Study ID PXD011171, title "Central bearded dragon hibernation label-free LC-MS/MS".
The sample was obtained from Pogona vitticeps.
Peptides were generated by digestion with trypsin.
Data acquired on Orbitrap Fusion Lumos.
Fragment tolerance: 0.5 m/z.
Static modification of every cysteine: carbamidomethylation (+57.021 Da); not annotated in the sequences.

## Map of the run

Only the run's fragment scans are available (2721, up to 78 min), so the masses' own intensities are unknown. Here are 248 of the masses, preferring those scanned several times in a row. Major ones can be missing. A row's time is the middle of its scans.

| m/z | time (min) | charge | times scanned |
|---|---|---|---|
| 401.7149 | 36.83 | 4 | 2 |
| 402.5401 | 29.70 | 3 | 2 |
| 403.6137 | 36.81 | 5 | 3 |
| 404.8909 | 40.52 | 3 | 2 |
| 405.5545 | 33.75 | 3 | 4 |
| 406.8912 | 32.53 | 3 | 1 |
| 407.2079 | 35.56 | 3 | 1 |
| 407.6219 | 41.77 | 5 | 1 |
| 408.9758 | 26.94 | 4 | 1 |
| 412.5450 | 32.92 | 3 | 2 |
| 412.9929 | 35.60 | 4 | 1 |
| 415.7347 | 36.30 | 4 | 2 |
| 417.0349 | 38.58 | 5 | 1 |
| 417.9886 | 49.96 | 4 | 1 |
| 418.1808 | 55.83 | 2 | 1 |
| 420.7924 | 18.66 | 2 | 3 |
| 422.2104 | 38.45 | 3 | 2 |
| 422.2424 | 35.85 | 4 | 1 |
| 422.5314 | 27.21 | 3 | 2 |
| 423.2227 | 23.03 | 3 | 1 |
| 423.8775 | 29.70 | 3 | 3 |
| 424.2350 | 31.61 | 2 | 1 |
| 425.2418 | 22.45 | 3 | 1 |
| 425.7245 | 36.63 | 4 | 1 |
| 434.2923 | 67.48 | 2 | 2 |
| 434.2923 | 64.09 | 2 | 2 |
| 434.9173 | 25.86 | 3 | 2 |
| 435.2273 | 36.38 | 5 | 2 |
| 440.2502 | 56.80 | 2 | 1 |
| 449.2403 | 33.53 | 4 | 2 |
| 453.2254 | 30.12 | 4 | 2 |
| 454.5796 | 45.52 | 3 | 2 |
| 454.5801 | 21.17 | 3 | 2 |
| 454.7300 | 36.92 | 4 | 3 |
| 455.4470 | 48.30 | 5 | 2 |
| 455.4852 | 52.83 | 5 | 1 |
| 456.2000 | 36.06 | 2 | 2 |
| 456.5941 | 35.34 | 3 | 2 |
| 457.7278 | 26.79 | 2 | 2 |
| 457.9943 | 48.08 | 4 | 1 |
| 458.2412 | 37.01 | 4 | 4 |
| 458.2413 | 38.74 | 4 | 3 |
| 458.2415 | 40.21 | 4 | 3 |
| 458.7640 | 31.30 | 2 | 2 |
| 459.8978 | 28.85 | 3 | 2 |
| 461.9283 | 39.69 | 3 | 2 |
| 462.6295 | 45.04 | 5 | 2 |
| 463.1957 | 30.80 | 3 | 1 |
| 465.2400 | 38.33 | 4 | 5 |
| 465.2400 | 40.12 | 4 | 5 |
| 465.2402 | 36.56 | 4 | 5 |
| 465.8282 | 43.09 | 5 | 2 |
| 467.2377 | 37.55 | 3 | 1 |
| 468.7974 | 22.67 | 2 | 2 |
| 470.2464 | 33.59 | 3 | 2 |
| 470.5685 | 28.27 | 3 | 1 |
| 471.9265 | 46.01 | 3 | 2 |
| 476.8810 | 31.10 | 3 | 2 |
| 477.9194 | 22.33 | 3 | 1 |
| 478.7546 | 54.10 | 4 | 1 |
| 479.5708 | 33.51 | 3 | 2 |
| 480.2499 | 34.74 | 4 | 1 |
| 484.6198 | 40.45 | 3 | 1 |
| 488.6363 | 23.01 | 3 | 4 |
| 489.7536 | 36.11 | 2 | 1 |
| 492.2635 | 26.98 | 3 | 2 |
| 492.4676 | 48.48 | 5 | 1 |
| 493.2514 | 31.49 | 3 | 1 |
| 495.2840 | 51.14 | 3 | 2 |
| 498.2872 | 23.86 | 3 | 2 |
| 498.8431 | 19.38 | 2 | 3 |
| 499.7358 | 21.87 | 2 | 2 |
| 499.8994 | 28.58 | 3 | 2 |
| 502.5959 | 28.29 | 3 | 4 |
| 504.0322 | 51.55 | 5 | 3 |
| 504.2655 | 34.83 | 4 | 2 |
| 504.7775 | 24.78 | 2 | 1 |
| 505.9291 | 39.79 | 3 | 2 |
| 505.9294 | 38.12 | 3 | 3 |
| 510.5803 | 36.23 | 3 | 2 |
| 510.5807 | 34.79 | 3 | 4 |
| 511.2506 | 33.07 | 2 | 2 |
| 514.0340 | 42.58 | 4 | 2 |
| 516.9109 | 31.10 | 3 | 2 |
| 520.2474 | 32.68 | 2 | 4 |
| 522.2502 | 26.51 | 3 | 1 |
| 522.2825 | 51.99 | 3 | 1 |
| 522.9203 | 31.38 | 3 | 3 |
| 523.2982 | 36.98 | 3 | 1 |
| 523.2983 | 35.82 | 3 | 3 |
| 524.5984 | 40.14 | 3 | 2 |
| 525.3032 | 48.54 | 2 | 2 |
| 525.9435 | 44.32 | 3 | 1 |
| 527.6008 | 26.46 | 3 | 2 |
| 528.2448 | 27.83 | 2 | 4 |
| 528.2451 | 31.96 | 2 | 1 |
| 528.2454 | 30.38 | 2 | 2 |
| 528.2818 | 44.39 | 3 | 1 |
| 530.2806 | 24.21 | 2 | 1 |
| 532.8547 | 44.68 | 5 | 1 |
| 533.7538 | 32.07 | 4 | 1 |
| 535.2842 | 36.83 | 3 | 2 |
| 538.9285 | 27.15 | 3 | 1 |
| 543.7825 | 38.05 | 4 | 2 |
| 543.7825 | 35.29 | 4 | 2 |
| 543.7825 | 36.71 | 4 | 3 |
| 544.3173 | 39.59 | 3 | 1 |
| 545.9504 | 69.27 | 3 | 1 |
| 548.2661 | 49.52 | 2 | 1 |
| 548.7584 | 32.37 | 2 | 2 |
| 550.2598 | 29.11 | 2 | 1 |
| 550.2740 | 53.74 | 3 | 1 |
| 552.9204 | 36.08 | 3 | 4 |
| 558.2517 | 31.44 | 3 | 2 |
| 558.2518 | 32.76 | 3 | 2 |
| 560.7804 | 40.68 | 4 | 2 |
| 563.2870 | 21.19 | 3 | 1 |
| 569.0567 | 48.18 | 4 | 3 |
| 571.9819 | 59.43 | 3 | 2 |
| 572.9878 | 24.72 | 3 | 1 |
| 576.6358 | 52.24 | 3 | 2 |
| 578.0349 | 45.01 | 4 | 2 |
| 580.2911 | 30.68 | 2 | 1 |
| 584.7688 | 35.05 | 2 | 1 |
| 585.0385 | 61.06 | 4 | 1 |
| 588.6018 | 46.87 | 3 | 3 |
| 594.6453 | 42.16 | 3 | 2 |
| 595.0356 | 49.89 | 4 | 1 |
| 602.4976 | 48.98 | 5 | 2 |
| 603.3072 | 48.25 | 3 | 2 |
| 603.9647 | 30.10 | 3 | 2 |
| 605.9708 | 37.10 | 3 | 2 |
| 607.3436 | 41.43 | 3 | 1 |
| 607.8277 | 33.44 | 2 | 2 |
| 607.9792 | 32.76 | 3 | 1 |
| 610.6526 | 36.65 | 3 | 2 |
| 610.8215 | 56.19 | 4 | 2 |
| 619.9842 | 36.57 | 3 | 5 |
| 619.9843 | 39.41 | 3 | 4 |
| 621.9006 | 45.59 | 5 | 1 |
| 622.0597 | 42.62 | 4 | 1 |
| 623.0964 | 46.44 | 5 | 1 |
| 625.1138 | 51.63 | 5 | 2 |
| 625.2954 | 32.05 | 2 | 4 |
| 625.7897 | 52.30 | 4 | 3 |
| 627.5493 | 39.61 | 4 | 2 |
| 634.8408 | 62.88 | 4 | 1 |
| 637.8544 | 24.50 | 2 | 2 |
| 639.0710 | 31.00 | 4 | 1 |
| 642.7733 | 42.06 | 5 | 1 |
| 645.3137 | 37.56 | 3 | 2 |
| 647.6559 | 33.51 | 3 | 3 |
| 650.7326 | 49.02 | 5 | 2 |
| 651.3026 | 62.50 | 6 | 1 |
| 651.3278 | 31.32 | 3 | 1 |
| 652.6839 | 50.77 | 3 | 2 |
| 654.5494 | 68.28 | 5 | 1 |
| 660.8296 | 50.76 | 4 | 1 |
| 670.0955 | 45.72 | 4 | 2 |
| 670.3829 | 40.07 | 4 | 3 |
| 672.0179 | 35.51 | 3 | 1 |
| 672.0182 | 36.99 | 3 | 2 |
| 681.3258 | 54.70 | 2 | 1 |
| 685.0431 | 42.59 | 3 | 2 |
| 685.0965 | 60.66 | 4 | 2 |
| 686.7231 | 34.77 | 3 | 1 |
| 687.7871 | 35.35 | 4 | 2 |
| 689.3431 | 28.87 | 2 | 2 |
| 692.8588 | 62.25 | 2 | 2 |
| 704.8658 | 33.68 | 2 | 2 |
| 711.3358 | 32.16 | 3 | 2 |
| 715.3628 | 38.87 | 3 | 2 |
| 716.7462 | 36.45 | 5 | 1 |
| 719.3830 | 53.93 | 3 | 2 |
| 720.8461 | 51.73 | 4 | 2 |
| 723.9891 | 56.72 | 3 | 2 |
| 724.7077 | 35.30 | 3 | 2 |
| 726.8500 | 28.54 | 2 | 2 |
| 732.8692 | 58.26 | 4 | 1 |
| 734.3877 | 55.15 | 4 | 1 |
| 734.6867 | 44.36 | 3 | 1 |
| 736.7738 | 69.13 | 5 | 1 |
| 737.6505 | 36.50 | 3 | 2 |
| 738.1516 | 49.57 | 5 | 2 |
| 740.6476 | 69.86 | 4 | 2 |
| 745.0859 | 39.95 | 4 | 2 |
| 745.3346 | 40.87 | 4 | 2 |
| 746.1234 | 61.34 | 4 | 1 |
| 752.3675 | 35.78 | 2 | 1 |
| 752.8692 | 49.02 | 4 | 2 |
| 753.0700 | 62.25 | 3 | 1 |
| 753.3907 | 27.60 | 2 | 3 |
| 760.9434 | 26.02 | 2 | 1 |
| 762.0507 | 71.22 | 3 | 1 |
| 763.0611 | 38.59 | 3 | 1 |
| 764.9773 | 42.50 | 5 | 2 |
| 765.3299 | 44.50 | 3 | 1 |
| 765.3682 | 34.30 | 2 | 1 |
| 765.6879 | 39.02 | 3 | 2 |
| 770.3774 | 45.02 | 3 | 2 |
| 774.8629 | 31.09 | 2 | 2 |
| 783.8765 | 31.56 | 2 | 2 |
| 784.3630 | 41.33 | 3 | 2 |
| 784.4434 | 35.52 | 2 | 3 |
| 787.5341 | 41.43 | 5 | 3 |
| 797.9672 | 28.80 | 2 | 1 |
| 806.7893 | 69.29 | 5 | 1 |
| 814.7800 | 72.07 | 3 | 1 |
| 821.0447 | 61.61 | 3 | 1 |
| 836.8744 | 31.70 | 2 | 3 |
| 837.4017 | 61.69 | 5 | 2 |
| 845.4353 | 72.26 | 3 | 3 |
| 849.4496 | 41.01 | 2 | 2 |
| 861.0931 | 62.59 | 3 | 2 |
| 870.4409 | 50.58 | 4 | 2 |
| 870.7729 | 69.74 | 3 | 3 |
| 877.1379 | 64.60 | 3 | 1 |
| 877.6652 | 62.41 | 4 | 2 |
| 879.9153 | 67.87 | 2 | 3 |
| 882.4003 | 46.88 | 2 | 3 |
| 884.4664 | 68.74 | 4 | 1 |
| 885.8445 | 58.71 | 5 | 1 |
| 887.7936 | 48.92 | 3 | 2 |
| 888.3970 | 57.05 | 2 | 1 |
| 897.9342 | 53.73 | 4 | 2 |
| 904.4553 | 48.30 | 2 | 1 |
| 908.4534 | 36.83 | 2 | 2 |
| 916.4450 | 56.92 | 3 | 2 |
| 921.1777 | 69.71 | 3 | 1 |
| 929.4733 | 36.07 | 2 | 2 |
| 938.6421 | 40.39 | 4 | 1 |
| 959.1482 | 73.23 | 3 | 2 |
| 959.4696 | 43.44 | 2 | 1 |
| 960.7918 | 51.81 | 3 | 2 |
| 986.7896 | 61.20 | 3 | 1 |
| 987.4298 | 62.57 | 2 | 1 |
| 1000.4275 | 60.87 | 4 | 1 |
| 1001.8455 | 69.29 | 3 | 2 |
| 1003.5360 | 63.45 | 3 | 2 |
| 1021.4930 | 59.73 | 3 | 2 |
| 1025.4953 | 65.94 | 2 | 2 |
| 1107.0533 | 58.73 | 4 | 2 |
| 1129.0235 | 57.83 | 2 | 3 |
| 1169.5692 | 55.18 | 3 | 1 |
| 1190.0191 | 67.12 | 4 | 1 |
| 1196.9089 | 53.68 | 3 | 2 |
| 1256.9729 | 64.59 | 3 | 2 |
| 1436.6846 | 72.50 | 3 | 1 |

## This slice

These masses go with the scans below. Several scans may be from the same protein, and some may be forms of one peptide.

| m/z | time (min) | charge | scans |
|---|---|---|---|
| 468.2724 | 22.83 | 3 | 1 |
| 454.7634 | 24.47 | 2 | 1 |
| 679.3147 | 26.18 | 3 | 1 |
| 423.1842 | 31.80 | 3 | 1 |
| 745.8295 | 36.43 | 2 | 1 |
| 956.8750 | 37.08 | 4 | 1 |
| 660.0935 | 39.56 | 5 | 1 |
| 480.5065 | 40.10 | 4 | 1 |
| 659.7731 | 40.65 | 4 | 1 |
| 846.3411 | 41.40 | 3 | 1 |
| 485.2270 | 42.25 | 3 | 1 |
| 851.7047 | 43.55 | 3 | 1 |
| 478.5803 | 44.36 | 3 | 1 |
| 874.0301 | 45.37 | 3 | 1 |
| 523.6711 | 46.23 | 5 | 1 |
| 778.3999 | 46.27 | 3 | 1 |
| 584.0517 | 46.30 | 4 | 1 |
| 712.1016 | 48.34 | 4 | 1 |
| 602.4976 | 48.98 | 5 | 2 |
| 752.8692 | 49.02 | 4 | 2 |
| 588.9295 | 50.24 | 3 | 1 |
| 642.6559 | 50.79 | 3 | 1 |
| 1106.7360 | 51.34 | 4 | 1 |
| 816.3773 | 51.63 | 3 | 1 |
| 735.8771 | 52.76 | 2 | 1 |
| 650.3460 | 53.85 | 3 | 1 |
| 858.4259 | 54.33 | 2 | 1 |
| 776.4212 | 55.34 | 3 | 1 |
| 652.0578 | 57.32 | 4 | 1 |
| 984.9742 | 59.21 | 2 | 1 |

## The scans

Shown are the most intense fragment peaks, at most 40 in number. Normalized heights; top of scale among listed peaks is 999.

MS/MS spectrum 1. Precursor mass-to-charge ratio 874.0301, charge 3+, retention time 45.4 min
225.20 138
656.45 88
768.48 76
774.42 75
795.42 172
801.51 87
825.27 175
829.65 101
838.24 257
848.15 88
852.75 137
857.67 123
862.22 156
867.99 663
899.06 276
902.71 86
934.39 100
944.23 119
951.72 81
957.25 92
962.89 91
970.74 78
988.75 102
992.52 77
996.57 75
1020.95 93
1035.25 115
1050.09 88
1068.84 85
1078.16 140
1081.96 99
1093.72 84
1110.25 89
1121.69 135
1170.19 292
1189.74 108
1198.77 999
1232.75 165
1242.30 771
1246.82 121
Ranked matches:
1. HSGPSSYTVGTMSDRFDCHYCR [90%]
Ions assigned: 225.20 b2; 795.42 y5; 852.75 y13^2+; 867.99 prec-18^3+; 902.71 y14^2+; 1078.16 y17^2+; 1121.69 y18^2+; 1170.19 y19^2+; 1189.74 y20-18^2+; 1198.77 y20^2+; 1242.30 y21^2+

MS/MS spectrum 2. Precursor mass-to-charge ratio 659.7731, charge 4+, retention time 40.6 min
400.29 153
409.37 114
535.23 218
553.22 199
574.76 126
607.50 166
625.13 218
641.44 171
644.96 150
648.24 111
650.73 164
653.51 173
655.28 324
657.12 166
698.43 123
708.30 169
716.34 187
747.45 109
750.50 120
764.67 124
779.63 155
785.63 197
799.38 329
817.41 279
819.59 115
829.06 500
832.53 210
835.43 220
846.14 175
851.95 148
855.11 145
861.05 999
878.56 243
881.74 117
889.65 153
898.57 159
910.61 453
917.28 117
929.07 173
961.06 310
Ranked matches:
1. HSGPSSYTVGTM(ox)SDRFDCHYCR [90%]
Ions assigned: 409.37 b8^2+; 535.23 b6-18; 553.22 b6; 607.50 y8^2+ or y14^3+; 716.34 b7; 799.38 b8-18; 817.41 b8; 832.53 y12^2+; 861.05 y13^2+; 910.61 y14^2+ or y6; 961.06 y15^2+

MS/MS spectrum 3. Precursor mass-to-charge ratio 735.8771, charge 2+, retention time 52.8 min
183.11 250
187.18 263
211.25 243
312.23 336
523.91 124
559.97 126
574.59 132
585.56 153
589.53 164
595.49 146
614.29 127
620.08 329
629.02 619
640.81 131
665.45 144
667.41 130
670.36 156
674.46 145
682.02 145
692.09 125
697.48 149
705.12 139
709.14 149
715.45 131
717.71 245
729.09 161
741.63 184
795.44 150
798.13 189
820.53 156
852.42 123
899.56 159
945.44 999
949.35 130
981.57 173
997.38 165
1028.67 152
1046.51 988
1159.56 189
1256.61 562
Ranked matches:
1. TLPITPEEQWKE [90%]
Ions assigned: 187.18 a2; 312.23 b3; 523.91 y8^2+; 620.08 y10-18^2+; 629.02 y10^2+; 945.44 y7; 981.57 a9; 1046.51 y8; 1159.56 y9; 1256.61 y10

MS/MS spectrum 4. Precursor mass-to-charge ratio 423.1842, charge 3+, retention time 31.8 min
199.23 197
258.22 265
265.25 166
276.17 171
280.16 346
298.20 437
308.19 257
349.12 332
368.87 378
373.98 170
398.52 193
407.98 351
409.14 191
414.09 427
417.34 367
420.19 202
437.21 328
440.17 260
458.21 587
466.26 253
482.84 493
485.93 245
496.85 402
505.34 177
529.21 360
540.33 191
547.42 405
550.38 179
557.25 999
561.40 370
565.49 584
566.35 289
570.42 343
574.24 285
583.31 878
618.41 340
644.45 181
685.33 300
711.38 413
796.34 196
Ranked matches:
1. HCCVKCFEK [99%]
Ions assigned: 258.22 y2-18; 276.17 y2; 280.16 b2-18; 298.20 b2; 417.34 prec-18^3+; 440.17 b3-18; 458.21 b3; 485.93 y7^2+; 496.85 b7^2+; 557.25 b4; 561.40 b8^2+; 583.31 y4; 685.33 b5; 711.38 y5

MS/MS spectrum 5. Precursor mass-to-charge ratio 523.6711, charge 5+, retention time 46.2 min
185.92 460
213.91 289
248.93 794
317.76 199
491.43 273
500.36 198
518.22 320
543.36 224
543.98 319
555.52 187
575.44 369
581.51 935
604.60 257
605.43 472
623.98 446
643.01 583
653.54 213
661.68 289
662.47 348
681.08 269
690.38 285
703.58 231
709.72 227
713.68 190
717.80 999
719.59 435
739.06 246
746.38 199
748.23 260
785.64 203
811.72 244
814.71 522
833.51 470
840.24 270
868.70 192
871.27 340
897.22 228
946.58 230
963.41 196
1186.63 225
Ranked matches:
1. VISCDGGGGALGHPKVYINLDKDTK [99%]
Ions assigned: 491.43 y4; 555.52 y9^2+; 575.44 b5; 623.98 y17^3+; 643.01 y18^3+; 681.08 y20^3+; 717.80 y12^2+; 719.59 y6; 746.38 b8; 814.71 y14^2+; 833.51 y7; 871.27 y15^2+; 946.58 y8

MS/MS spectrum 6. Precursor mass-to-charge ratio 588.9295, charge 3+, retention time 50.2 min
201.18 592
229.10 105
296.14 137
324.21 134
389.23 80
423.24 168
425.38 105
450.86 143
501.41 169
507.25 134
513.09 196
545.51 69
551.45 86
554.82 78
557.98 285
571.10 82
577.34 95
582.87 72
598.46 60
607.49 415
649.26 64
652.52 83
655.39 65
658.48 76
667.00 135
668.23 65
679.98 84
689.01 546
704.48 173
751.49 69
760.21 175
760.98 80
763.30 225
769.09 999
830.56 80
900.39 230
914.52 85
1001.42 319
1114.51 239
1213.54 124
Ranked matches:
1. N(deam)ICYVITHGEDKEGE [95%]
Ions assigned: 201.18 a2; 229.10 b2; 389.23 b3; 450.86 y8^2+; 501.41 y9^2+; 513.09 y13^3+; 557.98 y10^2+; 577.34 y5; 582.87 prec-18^3+; 598.46 y11-18^2+; 607.49 y11^2+; 652.52 b11^2+; 679.98 y12-18^2+; 689.01 y12^2+; 763.30 y7; 769.09 y13^2+; 900.39 y8; 1001.42 y9; 1114.51 y10; 1213.54 y11

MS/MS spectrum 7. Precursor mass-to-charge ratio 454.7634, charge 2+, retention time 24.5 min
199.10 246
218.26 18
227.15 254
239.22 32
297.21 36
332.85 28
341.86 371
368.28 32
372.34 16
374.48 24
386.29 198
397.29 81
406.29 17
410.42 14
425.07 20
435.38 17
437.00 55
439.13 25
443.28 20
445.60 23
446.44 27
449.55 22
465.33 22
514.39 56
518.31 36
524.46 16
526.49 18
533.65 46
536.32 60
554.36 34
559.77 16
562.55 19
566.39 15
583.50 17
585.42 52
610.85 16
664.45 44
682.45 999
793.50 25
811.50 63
Ranked matches:
1. PEPAKPAAK [99%]
Ions assigned: 199.10 a2; 227.15 b2; 341.86 y7^2+; 368.28 y4-18; 386.29 y4; 397.29 y8-18^2+; 514.39 y5; 585.42 y6; 664.45 y7-18; 682.45 y7; 793.50 y8-18; 811.50 y8

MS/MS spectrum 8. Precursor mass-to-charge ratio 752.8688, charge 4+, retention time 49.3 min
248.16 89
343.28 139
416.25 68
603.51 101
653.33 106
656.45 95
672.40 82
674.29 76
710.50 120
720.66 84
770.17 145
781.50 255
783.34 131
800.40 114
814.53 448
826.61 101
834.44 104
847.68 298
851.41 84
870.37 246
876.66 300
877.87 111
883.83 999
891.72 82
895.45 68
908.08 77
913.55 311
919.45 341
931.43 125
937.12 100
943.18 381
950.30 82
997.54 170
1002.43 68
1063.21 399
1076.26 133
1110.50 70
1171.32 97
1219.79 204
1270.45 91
Ranked matches:
1. CSIPLANKPFVYHNEQIYCAPCAKK [90%]
Ions assigned: 248.16 b2; 343.28 b3-18; 603.51 y5; 656.45 y6-18; 674.29 y6; 834.44 y7; 851.41 y21^3+; 883.83 y22^3+; 891.72 y14^2+; 950.30 b16^2+ or y24^3+; 997.54 y8; 1063.21 y17^2+; 1219.79 y20^2+

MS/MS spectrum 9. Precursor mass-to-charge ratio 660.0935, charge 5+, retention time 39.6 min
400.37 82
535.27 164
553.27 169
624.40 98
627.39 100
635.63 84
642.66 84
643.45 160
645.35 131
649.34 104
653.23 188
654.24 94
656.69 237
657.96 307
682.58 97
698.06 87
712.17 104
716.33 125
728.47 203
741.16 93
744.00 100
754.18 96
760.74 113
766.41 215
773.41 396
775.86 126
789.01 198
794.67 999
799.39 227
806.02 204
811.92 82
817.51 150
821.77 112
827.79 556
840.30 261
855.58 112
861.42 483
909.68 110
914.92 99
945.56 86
Ranked matches:
1. HSGPSSYTVGTM(ox)SDRFDCHYCRQPLHGK [90%]
Ions assigned: 535.27 b6-18; 553.27 b6; 656.69 prec-18^5+; 716.33 b7; 728.47 y11^2+; 794.67 y19^3+; 799.39 b8-18; 817.51 b8 or y7-18; 827.79 y20^3+; 861.42 y21^3+

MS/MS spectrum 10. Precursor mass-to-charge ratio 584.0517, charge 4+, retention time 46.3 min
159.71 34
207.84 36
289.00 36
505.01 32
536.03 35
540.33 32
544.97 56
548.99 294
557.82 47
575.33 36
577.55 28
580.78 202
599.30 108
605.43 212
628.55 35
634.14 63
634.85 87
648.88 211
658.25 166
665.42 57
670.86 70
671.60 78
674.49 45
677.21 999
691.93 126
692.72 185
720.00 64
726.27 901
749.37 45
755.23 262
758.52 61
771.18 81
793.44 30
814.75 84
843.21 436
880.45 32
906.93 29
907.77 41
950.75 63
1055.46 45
Ranked matches:
1. ASFGASKGSSASSISSRVYQVTR [90%]
Ions assigned: 505.01 y8^2+; 634.14 y18^3+; 691.93 y12^2+; 771.18 y14^2+; 793.44 b9; 814.75 y15^2+; 843.21 y16^2+; 880.45 b10; 950.75 y18^2+

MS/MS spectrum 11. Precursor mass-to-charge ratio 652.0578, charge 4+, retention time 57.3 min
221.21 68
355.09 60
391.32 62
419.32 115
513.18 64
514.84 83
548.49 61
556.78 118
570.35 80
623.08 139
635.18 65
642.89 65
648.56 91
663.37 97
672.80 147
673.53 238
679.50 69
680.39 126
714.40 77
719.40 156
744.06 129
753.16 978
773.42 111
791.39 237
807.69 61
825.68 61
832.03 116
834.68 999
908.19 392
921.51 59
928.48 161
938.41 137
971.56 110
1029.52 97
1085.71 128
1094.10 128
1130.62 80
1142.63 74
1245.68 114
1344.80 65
Ranked matches:
1. FTAVEDQFYCVDCYKSFVAKK [99%]
Ions assigned: 221.21 a2; 391.32 a4; 419.32 b4; 548.49 b5; 556.78 y13^3+; 648.56 y15^3+; 663.37 b6; 672.80 y11^2+; 679.50 y6; 744.06 y12-18^2+; 753.16 y12^2+; 773.42 b7-18; 791.39 b7; 807.69 y7; 825.68 y13-18^2+; 834.68 y13^2+; 908.19 y14^2+; 921.51 b8-17; 938.41 b8; 1029.52 y16^2+; 1094.10 y17^2+; 1245.68 y10; 1344.80 y11

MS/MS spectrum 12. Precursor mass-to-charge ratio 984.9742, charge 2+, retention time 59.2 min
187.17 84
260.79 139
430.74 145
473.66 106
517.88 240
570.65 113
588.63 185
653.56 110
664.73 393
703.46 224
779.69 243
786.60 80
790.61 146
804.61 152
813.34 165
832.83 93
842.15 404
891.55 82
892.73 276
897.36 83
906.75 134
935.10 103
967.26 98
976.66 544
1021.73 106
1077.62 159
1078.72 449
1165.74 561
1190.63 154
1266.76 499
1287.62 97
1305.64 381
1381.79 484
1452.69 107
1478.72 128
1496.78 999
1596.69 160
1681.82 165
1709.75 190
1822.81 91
Ranked matches:
1. TGEGKDDTSGELDFSGLLK [99%]
Ions assigned: 473.66 b5; 588.63 b6; 653.56 b13^2+; 664.73 y6; 703.46 b7; 779.69 y7; 786.60 b8-18; 804.61 b8; 813.34 y15^2+; 832.83 y16-18^2+; 891.55 b9; 892.73 y8; 897.36 y17-18^2+; 1021.73 y9; 1077.62 b11; 1078.72 y10; 1165.74 y11; 1190.63 b12; 1266.76 y12; 1287.62 b13-18; 1305.64 b13; 1381.79 y13; 1452.69 b14; 1478.72 y14-18; 1496.78 y14; 1596.69 b16; 1681.82 y16; 1709.75 b17; 1822.81 b18

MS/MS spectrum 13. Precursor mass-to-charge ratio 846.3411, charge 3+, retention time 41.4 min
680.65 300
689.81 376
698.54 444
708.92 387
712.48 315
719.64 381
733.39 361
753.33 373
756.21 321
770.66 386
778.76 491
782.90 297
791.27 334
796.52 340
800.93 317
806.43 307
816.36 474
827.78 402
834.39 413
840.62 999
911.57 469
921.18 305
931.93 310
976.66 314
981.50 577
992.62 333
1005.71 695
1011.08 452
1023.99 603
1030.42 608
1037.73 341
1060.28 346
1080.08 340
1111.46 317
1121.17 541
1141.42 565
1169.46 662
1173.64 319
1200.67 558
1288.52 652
Ranked matches:
1. HCCVKCFEKFCANTCAECR [90%]
Ions assigned: 708.92 y11^2+; 778.76 b11^2+; 796.52 y6; 800.93 y18^3+; 840.62 prec-18^3+; 981.50 y8; 1037.73 b16^2+; 1141.42 y9; 1200.67 y18^2+; 1288.52 y10

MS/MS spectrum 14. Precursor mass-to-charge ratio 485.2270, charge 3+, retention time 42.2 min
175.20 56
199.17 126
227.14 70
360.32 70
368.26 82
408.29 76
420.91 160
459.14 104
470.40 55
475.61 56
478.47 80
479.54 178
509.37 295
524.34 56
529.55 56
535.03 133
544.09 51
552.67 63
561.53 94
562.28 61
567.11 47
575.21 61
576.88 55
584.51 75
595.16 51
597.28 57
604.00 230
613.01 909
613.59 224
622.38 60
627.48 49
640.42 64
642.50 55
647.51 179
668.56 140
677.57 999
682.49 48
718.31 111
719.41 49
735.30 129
Ranked matches:
1. CSGCRNPITGFGK [99%]
Ions assigned: 360.32 y7^2+; 368.26 b6^2+; 479.54 prec-18^3+; 509.37 y5; 604.00 y11^2+; 622.38 y6; 647.51 y12^2+; 718.31 b6-17; 735.30 b6

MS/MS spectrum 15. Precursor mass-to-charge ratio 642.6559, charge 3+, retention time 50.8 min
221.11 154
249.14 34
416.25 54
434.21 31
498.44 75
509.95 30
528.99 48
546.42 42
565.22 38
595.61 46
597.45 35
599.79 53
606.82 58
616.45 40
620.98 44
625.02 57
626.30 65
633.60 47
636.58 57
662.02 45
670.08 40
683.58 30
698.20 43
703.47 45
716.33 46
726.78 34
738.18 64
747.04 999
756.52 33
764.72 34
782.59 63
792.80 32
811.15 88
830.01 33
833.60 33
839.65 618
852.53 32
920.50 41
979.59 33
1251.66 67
Ranked matches:
1. TFGGAPGSPSFPRASFGASK [90%]
Ions assigned: 221.11 a2; 249.14 b2; 416.25 b5-18; 434.21 b5; 626.30 y12^2+; 670.08 y13^2+; 747.04 y15^2+; 782.59 y16^2+; 811.15 y17^2+; 839.65 y18^2+; 920.50 y9; 1251.66 y12

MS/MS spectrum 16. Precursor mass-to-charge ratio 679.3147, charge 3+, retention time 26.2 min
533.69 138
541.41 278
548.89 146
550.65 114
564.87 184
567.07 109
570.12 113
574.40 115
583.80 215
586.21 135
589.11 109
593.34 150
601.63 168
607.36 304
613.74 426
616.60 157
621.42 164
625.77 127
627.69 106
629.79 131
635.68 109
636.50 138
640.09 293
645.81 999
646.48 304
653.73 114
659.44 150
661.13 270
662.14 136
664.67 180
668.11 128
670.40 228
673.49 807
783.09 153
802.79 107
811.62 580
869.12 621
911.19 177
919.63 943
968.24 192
Ranked matches:
1. TPTDGSNHESNSHINRNR [90%]
Ions assigned: 613.74 y10^2+; 645.81 y17^3+; 783.09 y13^2+; 811.62 y14^2+; 869.12 y15^2+; 919.63 y16^2+; 968.24 y17^2+

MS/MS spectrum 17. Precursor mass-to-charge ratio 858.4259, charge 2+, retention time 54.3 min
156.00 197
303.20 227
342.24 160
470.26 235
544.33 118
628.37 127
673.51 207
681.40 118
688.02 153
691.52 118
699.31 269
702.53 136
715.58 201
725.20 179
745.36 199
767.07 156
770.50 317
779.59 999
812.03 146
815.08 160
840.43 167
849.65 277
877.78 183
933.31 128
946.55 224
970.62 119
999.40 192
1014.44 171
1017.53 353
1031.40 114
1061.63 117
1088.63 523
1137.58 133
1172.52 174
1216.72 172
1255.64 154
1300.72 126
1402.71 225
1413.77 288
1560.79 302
Ranked matches:
1. SAPDEKAAAEAMKIFH [99%]
Ions assigned: 156.00 y1; 303.20 y2; 544.33 y4; 628.37 b6; 673.51 y12^2+; 681.40 b7-18; 699.31 b7; 770.50 b8; 779.59 y14^2+; 815.08 y15^2+; 849.65 prec-18^2+; 946.55 y8; 970.62 b10; 1017.53 y9; 1088.63 y10; 1172.52 b12; 1216.72 y11; 1300.72 b13; 1413.77 b14; 1560.79 b15

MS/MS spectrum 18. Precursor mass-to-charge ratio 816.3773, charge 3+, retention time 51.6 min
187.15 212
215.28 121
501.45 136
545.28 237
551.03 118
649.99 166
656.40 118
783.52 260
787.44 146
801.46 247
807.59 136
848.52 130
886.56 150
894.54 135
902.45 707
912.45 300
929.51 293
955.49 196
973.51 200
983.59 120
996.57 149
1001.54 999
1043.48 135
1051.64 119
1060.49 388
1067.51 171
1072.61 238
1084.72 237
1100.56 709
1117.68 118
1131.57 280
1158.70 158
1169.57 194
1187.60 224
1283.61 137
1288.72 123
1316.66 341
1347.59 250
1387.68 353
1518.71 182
Ranked matches:
1. TIETRDGEVVSEAMQQQHEM(ox)L [99%]
Ions assigned: 187.15 a2; 215.28 b2; 501.45 b9^2+; 545.28 y4; 551.03 b10^2+; 649.99 b12-18^2+; 801.46 y6; 902.45 b8; 912.45 y7-17; 929.51 y7; 973.51 a9; 983.59 b9-18; 1001.54 b9; 1043.48 y8-17 or y18-18^2+; 1060.49 y8; 1100.56 b10; 1131.57 y9; 1158.70 b20^2+; 1169.57 b11-18; 1187.60 b11; 1316.66 b12; 1347.59 y11; 1387.68 b13; 1518.71 b14

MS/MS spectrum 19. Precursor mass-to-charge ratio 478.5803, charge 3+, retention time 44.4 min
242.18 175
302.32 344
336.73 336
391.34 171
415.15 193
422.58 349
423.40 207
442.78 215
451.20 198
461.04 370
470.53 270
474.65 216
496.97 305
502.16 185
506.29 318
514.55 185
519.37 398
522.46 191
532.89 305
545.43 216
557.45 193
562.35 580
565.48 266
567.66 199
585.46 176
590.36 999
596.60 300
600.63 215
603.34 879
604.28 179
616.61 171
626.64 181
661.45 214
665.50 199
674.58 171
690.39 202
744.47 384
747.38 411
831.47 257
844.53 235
Ranked matches:
1. RTFGGAPGSPSFPR [90%]
Ions assigned: 302.32 y5^2+; 422.58 y8^2+; 506.29 y4; 519.37 b5; 590.36 b6; 603.34 y5; 604.28 y5 iso1; 690.39 y6; 744.47 b8; 747.38 y7; 831.47 b9; 844.53 y8

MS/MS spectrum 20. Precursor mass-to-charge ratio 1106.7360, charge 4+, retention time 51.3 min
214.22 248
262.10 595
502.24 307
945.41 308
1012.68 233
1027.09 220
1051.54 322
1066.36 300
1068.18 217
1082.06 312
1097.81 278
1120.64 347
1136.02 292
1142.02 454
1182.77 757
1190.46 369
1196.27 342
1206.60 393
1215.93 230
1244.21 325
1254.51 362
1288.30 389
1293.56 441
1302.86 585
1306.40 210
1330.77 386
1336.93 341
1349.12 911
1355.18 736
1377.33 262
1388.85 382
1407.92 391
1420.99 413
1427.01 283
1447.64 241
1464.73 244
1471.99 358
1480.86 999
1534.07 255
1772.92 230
Ranked matches:
1. QIYDPKYCPQGNPGEAANAARNVDGNSAHYYYYEEGVDQ [60%]
Ions assigned: 214.22 a2; 262.10 y2; 502.24 b4-18; 945.41 b17^2+; 1196.27 b32^3+; 1293.56 b10; 1306.40 b24-18^2+; 1427.01 b38^3+ or y38-18^3+; 1447.64 b12-17 or y11-18; 1464.73 b12; 1480.86 y27^2+

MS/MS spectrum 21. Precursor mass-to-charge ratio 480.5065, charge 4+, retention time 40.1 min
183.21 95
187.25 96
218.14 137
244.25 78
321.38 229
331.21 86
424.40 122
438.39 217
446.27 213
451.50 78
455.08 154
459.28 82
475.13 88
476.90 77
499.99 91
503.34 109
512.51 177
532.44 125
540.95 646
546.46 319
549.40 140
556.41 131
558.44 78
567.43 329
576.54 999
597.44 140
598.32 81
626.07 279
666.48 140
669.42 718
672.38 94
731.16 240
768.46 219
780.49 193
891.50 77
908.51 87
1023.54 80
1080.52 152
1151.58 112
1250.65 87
Ranked matches:
1. GCLKPIVAGDQNVEYKK [99%]
Ions assigned: 218.14 b2; 331.21 b3; 438.39 y3; 455.08 y7^2+; 459.28 b4; 503.34 y8-18^2+; 512.51 y8^2+; 540.95 y9^2+; 549.40 y4-18; 556.41 b5; 567.43 y4; 576.54 y10^2+; 626.07 y11^2+; 666.48 y5; 669.42 b6; 731.16 y13^2+; 768.46 b7; 780.49 y6; 891.50 y7-17; 908.51 y7; 1023.54 y8; 1080.52 y9; 1151.58 y10; 1250.65 y11

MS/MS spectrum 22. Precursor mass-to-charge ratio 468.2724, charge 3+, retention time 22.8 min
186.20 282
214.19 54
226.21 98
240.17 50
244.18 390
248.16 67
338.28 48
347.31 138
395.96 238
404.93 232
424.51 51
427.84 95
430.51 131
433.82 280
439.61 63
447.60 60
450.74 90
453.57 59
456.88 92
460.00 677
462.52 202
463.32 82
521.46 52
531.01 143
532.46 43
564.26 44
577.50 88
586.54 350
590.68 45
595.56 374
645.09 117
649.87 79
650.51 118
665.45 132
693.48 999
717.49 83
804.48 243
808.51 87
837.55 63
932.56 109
Ranked matches: not identified

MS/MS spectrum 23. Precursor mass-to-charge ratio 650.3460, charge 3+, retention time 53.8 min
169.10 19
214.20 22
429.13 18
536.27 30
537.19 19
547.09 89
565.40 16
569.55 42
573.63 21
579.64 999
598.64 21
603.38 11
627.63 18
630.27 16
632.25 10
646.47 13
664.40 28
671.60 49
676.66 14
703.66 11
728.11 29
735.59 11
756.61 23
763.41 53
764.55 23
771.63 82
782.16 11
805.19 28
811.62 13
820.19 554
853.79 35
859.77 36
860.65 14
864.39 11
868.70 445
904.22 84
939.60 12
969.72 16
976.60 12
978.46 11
Ranked matches:
1. AAAPPSLSSFRASYSAPLR [99%]
Ions assigned: 214.20 b3; 547.09 y15^3+; 579.64 y16^3+; 671.60 y12^2+; 728.11 y13^2+; 771.63 y14^2+; 820.19 y15^2+; 868.70 y16^2+; 904.22 y17^2+

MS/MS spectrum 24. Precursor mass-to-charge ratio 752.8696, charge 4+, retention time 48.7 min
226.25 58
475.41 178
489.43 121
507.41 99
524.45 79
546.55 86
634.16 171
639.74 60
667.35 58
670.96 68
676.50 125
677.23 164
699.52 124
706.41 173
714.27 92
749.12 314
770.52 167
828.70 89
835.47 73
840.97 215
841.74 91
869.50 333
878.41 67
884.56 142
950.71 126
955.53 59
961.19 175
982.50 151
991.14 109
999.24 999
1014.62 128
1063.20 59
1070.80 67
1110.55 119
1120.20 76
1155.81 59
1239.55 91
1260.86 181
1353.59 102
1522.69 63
Ranked matches:
1. KCSIPLANKPFVYHNEQIYCAPCAK [99%]
Ions assigned: 475.41 y4; 489.43 b4; 634.16 y15^3+ or b16^3+; 676.50 b17^3+; 699.52 b6; 706.41 y6; 714.27 b18^3+; 770.52 b7; 828.70 b14^2+; 840.97 y21^3+; 869.50 y7; 884.56 b8; 950.71 y15^2+; 961.19 y24^3+; 982.50 y8; 999.24 y16^2+; 1063.20 y17^2+; 1070.80 b18^2+; 1110.55 y9; 1120.20 y18^2+; 1155.81 y19^2+; 1239.55 y10; 1260.86 y21^2+; 1353.59 y11

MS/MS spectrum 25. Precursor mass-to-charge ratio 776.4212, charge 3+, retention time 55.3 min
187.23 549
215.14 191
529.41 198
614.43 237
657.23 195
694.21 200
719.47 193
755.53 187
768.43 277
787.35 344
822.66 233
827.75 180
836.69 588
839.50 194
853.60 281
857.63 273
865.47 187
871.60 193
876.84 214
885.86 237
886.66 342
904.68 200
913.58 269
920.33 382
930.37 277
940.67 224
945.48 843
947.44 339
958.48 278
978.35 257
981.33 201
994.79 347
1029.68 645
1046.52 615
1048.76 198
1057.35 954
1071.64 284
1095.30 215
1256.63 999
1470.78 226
Compared with scan 3, this peptide measures about 856.50 Da heavier. The peaks in common include that scan's y7, y8 and y10. Moved by the same mass, divided by the ion's charge: that scan's y10^2+ to 1057.35 (y19^2+ here).
Ranked matches:
1. TIGTGVVTKTLPITPEEQWKE [90%]
Ions assigned: 187.23 a2; 215.14 b2; 529.41 b6; 719.47 y5; 839.50 b9-18; 857.63 b9; 940.67 y16-18^2+ or b10-18; 945.48 y7; 958.48 b10; 978.35 y17^2+; 1046.52 y8; 1057.35 y19^2+; 1071.64 b11; 1256.63 y10; 1470.78 y12

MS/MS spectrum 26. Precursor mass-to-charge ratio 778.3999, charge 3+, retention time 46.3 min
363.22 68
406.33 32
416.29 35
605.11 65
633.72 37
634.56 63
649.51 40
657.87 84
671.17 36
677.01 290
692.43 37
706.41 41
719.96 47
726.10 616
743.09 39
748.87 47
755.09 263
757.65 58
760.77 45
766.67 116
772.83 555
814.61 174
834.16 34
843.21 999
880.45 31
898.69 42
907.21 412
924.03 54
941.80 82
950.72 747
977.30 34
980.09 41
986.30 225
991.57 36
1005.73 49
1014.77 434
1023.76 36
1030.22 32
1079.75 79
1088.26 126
Same neutral mass as scan 10, at another charge and at about the same time. The peaks in common include that scan's b10, y15^2+, y16^2+ and y18^2+.
Ranked matches:
1. ASFGASKGSSASSISSRVYQVTR [99%]
Ions assigned: 363.22 b4; 416.29 b5-18; 657.87 y19^3+; 677.01 y20^3+; 706.41 b8; 726.10 y21^3+; 755.09 y22^3+; 772.83 prec-18^3+; 814.61 y15^2+; 843.21 y16^2+; 880.45 b10; 907.21 y17^2+; 941.80 y18-18^2+ or y18-17^2+; 950.72 y18^2+; 980.09 b20^2+; 986.30 y19^2+; 991.57 y8-17; 1014.77 y20^2+; 1088.26 y21^2+

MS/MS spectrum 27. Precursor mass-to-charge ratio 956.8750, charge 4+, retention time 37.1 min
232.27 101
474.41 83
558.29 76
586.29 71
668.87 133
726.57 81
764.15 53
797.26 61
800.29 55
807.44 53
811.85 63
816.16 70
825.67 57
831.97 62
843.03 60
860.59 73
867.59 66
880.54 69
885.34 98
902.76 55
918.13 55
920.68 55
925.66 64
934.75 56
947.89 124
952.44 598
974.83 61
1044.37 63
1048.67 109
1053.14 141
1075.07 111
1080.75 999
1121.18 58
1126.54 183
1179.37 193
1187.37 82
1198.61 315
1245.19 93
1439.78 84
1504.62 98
Ranked matches:
1. CQCHPGYSGVRCEEPPSCPDDCNDQGRCVDGR [90%]
Ions assigned: 232.27 y2; 474.41 y8^2+; 558.29 a4; 586.29 b4; 668.87 y11^2+; 726.57 y12^2+; 885.34 b7-18; 952.44 prec-18^4+; 974.83 y25^3+; 1053.14 y18^2+; 1080.75 y28^3+; 1126.54 y29^3+; 1179.37 b20-17^2+ or y30^3+; 1187.37 b20^2+; 1198.61 b30^3+; 1245.19 b21^2+; 1439.78 b24^2+

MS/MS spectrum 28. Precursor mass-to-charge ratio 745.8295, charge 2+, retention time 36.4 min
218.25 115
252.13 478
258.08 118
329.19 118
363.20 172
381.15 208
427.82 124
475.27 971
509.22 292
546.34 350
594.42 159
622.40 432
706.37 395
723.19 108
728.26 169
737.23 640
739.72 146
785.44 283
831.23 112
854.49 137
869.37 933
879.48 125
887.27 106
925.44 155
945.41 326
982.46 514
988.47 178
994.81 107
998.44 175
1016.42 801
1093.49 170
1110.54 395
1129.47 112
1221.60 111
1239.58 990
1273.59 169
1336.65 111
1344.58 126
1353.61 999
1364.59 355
Against scan 24, this peptide measures about 1517.80 Da lighter. Shared peaks include scan 24's y4, y6, y7, y8, y9, y10 and y11.
Ranked matches:
1. HNEQIYCAPCAK [99%]
Ions assigned: 218.25 y2; 252.13 b2; 363.20 b3-18; 381.15 b3; 475.27 y4; 509.22 b4; 546.34 y5; 594.42 a5; 622.40 b5; 706.37 y6; 737.23 prec-18^2+; 785.44 b6; 869.37 y7; 945.41 b7; 982.46 y8; 988.47 a8; 998.44 b8-18; 1016.42 b8; 1093.49 y9-17; 1110.54 y9; 1221.60 y10-18; 1239.58 y10; 1273.59 b10; 1336.65 y11-17; 1344.58 b11; 1353.61 y11

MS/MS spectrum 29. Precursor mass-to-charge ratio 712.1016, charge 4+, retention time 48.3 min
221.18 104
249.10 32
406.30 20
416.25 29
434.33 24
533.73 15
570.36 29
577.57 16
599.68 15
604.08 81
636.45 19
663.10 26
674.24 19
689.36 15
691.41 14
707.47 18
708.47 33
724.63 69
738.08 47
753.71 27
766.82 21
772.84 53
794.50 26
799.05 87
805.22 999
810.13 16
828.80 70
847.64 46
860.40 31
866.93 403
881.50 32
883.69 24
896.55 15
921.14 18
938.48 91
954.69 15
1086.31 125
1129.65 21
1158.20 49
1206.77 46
Compared with scan 15, the neutral mass is about 919.43 Da heavier. Shared peaks include that scan's b2 and b5. Moved by the same mass, divided by the ion's charge: that scan's y12^2+ to 1086.31 (y22^2+ here), y13^2+ to 1129.65 (y23^2+ here).
Ranked matches:
1. TFGGAPGSPSFPRASFGASKGSSASSISSR [99%]
Ions assigned: 221.18 a2; 249.10 b2; 406.30 a5; 416.25 b5-18; 434.33 b5; 570.36 b7-18; 604.08 y13-18^2+; 636.45 y6; 663.10 y20^3+; 707.47 y7; 724.63 y22^3+; 794.50 y8; 799.05 y25-18^3+; 805.22 y25^3+; 828.80 y26^3+; 866.93 y28^3+; 881.50 y9; 938.48 y10; 1086.31 y22^2+; 1129.65 y23^2+; 1158.20 y24^2+

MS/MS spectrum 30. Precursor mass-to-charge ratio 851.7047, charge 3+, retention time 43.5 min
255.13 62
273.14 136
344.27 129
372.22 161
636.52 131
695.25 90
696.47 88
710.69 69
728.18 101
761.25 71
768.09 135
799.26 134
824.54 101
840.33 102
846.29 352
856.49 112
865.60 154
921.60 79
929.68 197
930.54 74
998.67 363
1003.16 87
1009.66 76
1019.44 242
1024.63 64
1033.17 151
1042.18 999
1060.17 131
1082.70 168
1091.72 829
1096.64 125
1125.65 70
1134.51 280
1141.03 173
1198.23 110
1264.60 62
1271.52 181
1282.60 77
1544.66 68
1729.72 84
Ranked matches:
1. GTNVVSHEGQSWHDYCFNCKK [99%]
Ions assigned: 255.13 b3-18; 273.14 b3; 344.27 a4; 372.22 b4; 636.52 y9^2+; 695.25 y16^3+ or b7; 710.69 b13^2+; 728.18 y17^3+; 761.25 y18^3+; 768.09 b14^2+; 799.26 y19^3+; 824.54 b8; 840.33 b15-18^2+; 856.49 y6; 865.60 y13^2+; 929.68 b16^2+ or y14^2+; 998.67 y15^2+; 1003.16 b17^2+; 1009.66 b10; 1019.44 y7; 1033.17 y16-18^2+; 1042.18 y16^2+; 1060.17 b18^2+; 1082.70 y17-18^2+; 1091.72 y17^2+; 1096.64 b11; 1134.51 y8; 1141.03 y18^2+; 1198.23 y19^2+; 1264.60 b12-18; 1271.52 y9; 1282.60 b12; 1544.66 y11; 1729.72 y13

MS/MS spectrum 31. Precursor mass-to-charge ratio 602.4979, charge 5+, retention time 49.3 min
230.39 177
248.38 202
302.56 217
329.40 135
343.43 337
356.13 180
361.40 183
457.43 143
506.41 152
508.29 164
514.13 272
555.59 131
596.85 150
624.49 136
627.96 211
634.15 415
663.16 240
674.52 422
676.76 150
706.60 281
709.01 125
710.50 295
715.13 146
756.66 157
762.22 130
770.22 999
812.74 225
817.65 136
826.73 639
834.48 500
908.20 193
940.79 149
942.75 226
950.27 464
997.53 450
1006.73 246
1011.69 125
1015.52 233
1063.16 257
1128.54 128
Same neutral mass as scan 8, in a different charge state and at about the same time. Shared peaks include scan 8's b2, y6, y7, y8 and y17^2+.
Ranked matches:
1. CSIPLANKPFVYHNEQIYCAPCAKK [99%]
Ions assigned: 248.38 b2; 302.56 y5^2+; 329.40 y3-17; 361.40 b3; 506.41 y4; 624.49 b6-18; 627.96 y15^3+ or b16-18^3+; 674.52 y6; 756.66 b7; 812.74 b14-18^2+; 834.48 y7; 950.27 b16^2+; 997.53 y8; 1006.73 b17^2+; 1063.16 y17^2+; 1128.54 b10

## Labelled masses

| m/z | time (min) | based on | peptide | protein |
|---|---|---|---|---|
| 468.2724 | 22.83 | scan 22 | not assigned | - |
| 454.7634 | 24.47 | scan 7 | PEPAKPAAK | MYBPC2 |
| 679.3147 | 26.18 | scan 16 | TPTDGSNHESNSHINRNR | ETNPPL |
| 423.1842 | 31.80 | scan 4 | HCCVKCFEK | FHL1 |
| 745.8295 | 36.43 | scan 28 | HNEQIYCAPCAK | FHL1 |
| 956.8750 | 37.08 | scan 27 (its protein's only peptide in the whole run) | CQCHPGYSGVRCEEPPSCPDDCNDQGRCVDGR | TNXB (rests on one peptide) |
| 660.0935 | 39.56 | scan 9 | HSGPSSYTVGTM(ox)SDRFDCHYCRQPLHGK | FHL1 |
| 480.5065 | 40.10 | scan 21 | GCLKPIVAGDQNVEYKK | FHL1 |
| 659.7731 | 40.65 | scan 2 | HSGPSSYTVGTM(ox)SDRFDCHYCR | FHL1 |
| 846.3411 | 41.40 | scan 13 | HCCVKCFEKFCANTCAECR | FHL1 |
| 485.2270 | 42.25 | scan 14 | CSGCRNPITGFGK | FHL1 |
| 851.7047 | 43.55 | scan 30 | GTNVVSHEGQSWHDYCFNCKK | FHL1 |
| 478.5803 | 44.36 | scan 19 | RTFGGAPGSPSFPR | DES |
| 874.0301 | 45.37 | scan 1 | HSGPSSYTVGTMSDRFDCHYCR | FHL1 |
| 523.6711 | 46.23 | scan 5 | VISCDGGGGALGHPKVYINLDKDTK | NDUFS6 |
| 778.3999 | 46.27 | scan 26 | ASFGASKGSSASSISSRVYQVTR | DES |
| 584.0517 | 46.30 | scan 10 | ASFGASKGSSASSISSRVYQVTR | DES |
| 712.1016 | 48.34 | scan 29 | TFGGAPGSPSFPRASFGASKGSSASSISSR | DES |
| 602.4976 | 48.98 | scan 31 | CSIPLANKPFVYHNEQIYCAPCAKK | FHL1 |
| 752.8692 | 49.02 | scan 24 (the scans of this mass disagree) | KCSIPLANKPFVYHNEQIYCAPCAK | FHL1 |
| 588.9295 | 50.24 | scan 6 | N(deam)ICYVITHGEDKEGE | MYL11 |
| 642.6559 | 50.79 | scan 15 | TFGGAPGSPSFPRASFGASK | DES |
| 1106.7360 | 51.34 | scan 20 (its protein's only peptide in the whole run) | QIYDPKYCPQGNPGEAANAARNVDGNSAHYYYYEEGVDQ (uncertain) | CNN2, if the peptide is right (rests on one peptide) |
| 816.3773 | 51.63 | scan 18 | TIETRDGEVVSEAMQQQHEM(ox)L | DES |
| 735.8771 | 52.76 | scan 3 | TLPITPEEQWKE | TUFM |
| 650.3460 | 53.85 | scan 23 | AAAPPSLSSFRASYSAPLR | DES |
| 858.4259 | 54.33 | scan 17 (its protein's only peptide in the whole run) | SAPDEKAAAEAMKIFH | glutathione transferase (A0A6J0U0U1) (rests on one peptide) |
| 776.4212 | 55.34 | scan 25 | TIGTGVVTKTLPITPEEQWKE | TUFM |
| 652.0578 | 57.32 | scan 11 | FTAVEDQFYCVDCYKSFVAKK | FHL1 |
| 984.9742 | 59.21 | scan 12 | TGEGKDDTSGELDFSGLLK | MYBPC2 |

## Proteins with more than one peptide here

- Scans 1, 2, 4, 8, 9, 11, 13, 14, 21, 24, 28, 30 and 31: 11 peptides of Four and a half LIM domains protein 1 (FHL1, A0A6J0V5X6). These scans cover residues 6-33, 42-60, 120-136 and 217-296 of its 297 residues.
- Scans 3 and 25: 2 peptides of Elongation factor Tu (TUFM, A0ABM5GSM8). These scans cover residues 438-458 of its 458 residues.
- Scans 7 and 12: 2 peptides of Myosin-binding protein C, fast-type isoform X1 (MYBPC2, A0A6J0UT60). These scans cover residues 2-10 and 170-188 of its 1143 residues.
- Scans 10, 15, 18, 19, 23, 26 and 29: 6 peptides of Desmin (DES, A0A6J0THG0). These scans cover residues 16-71 and 442-462 of its 462 residues.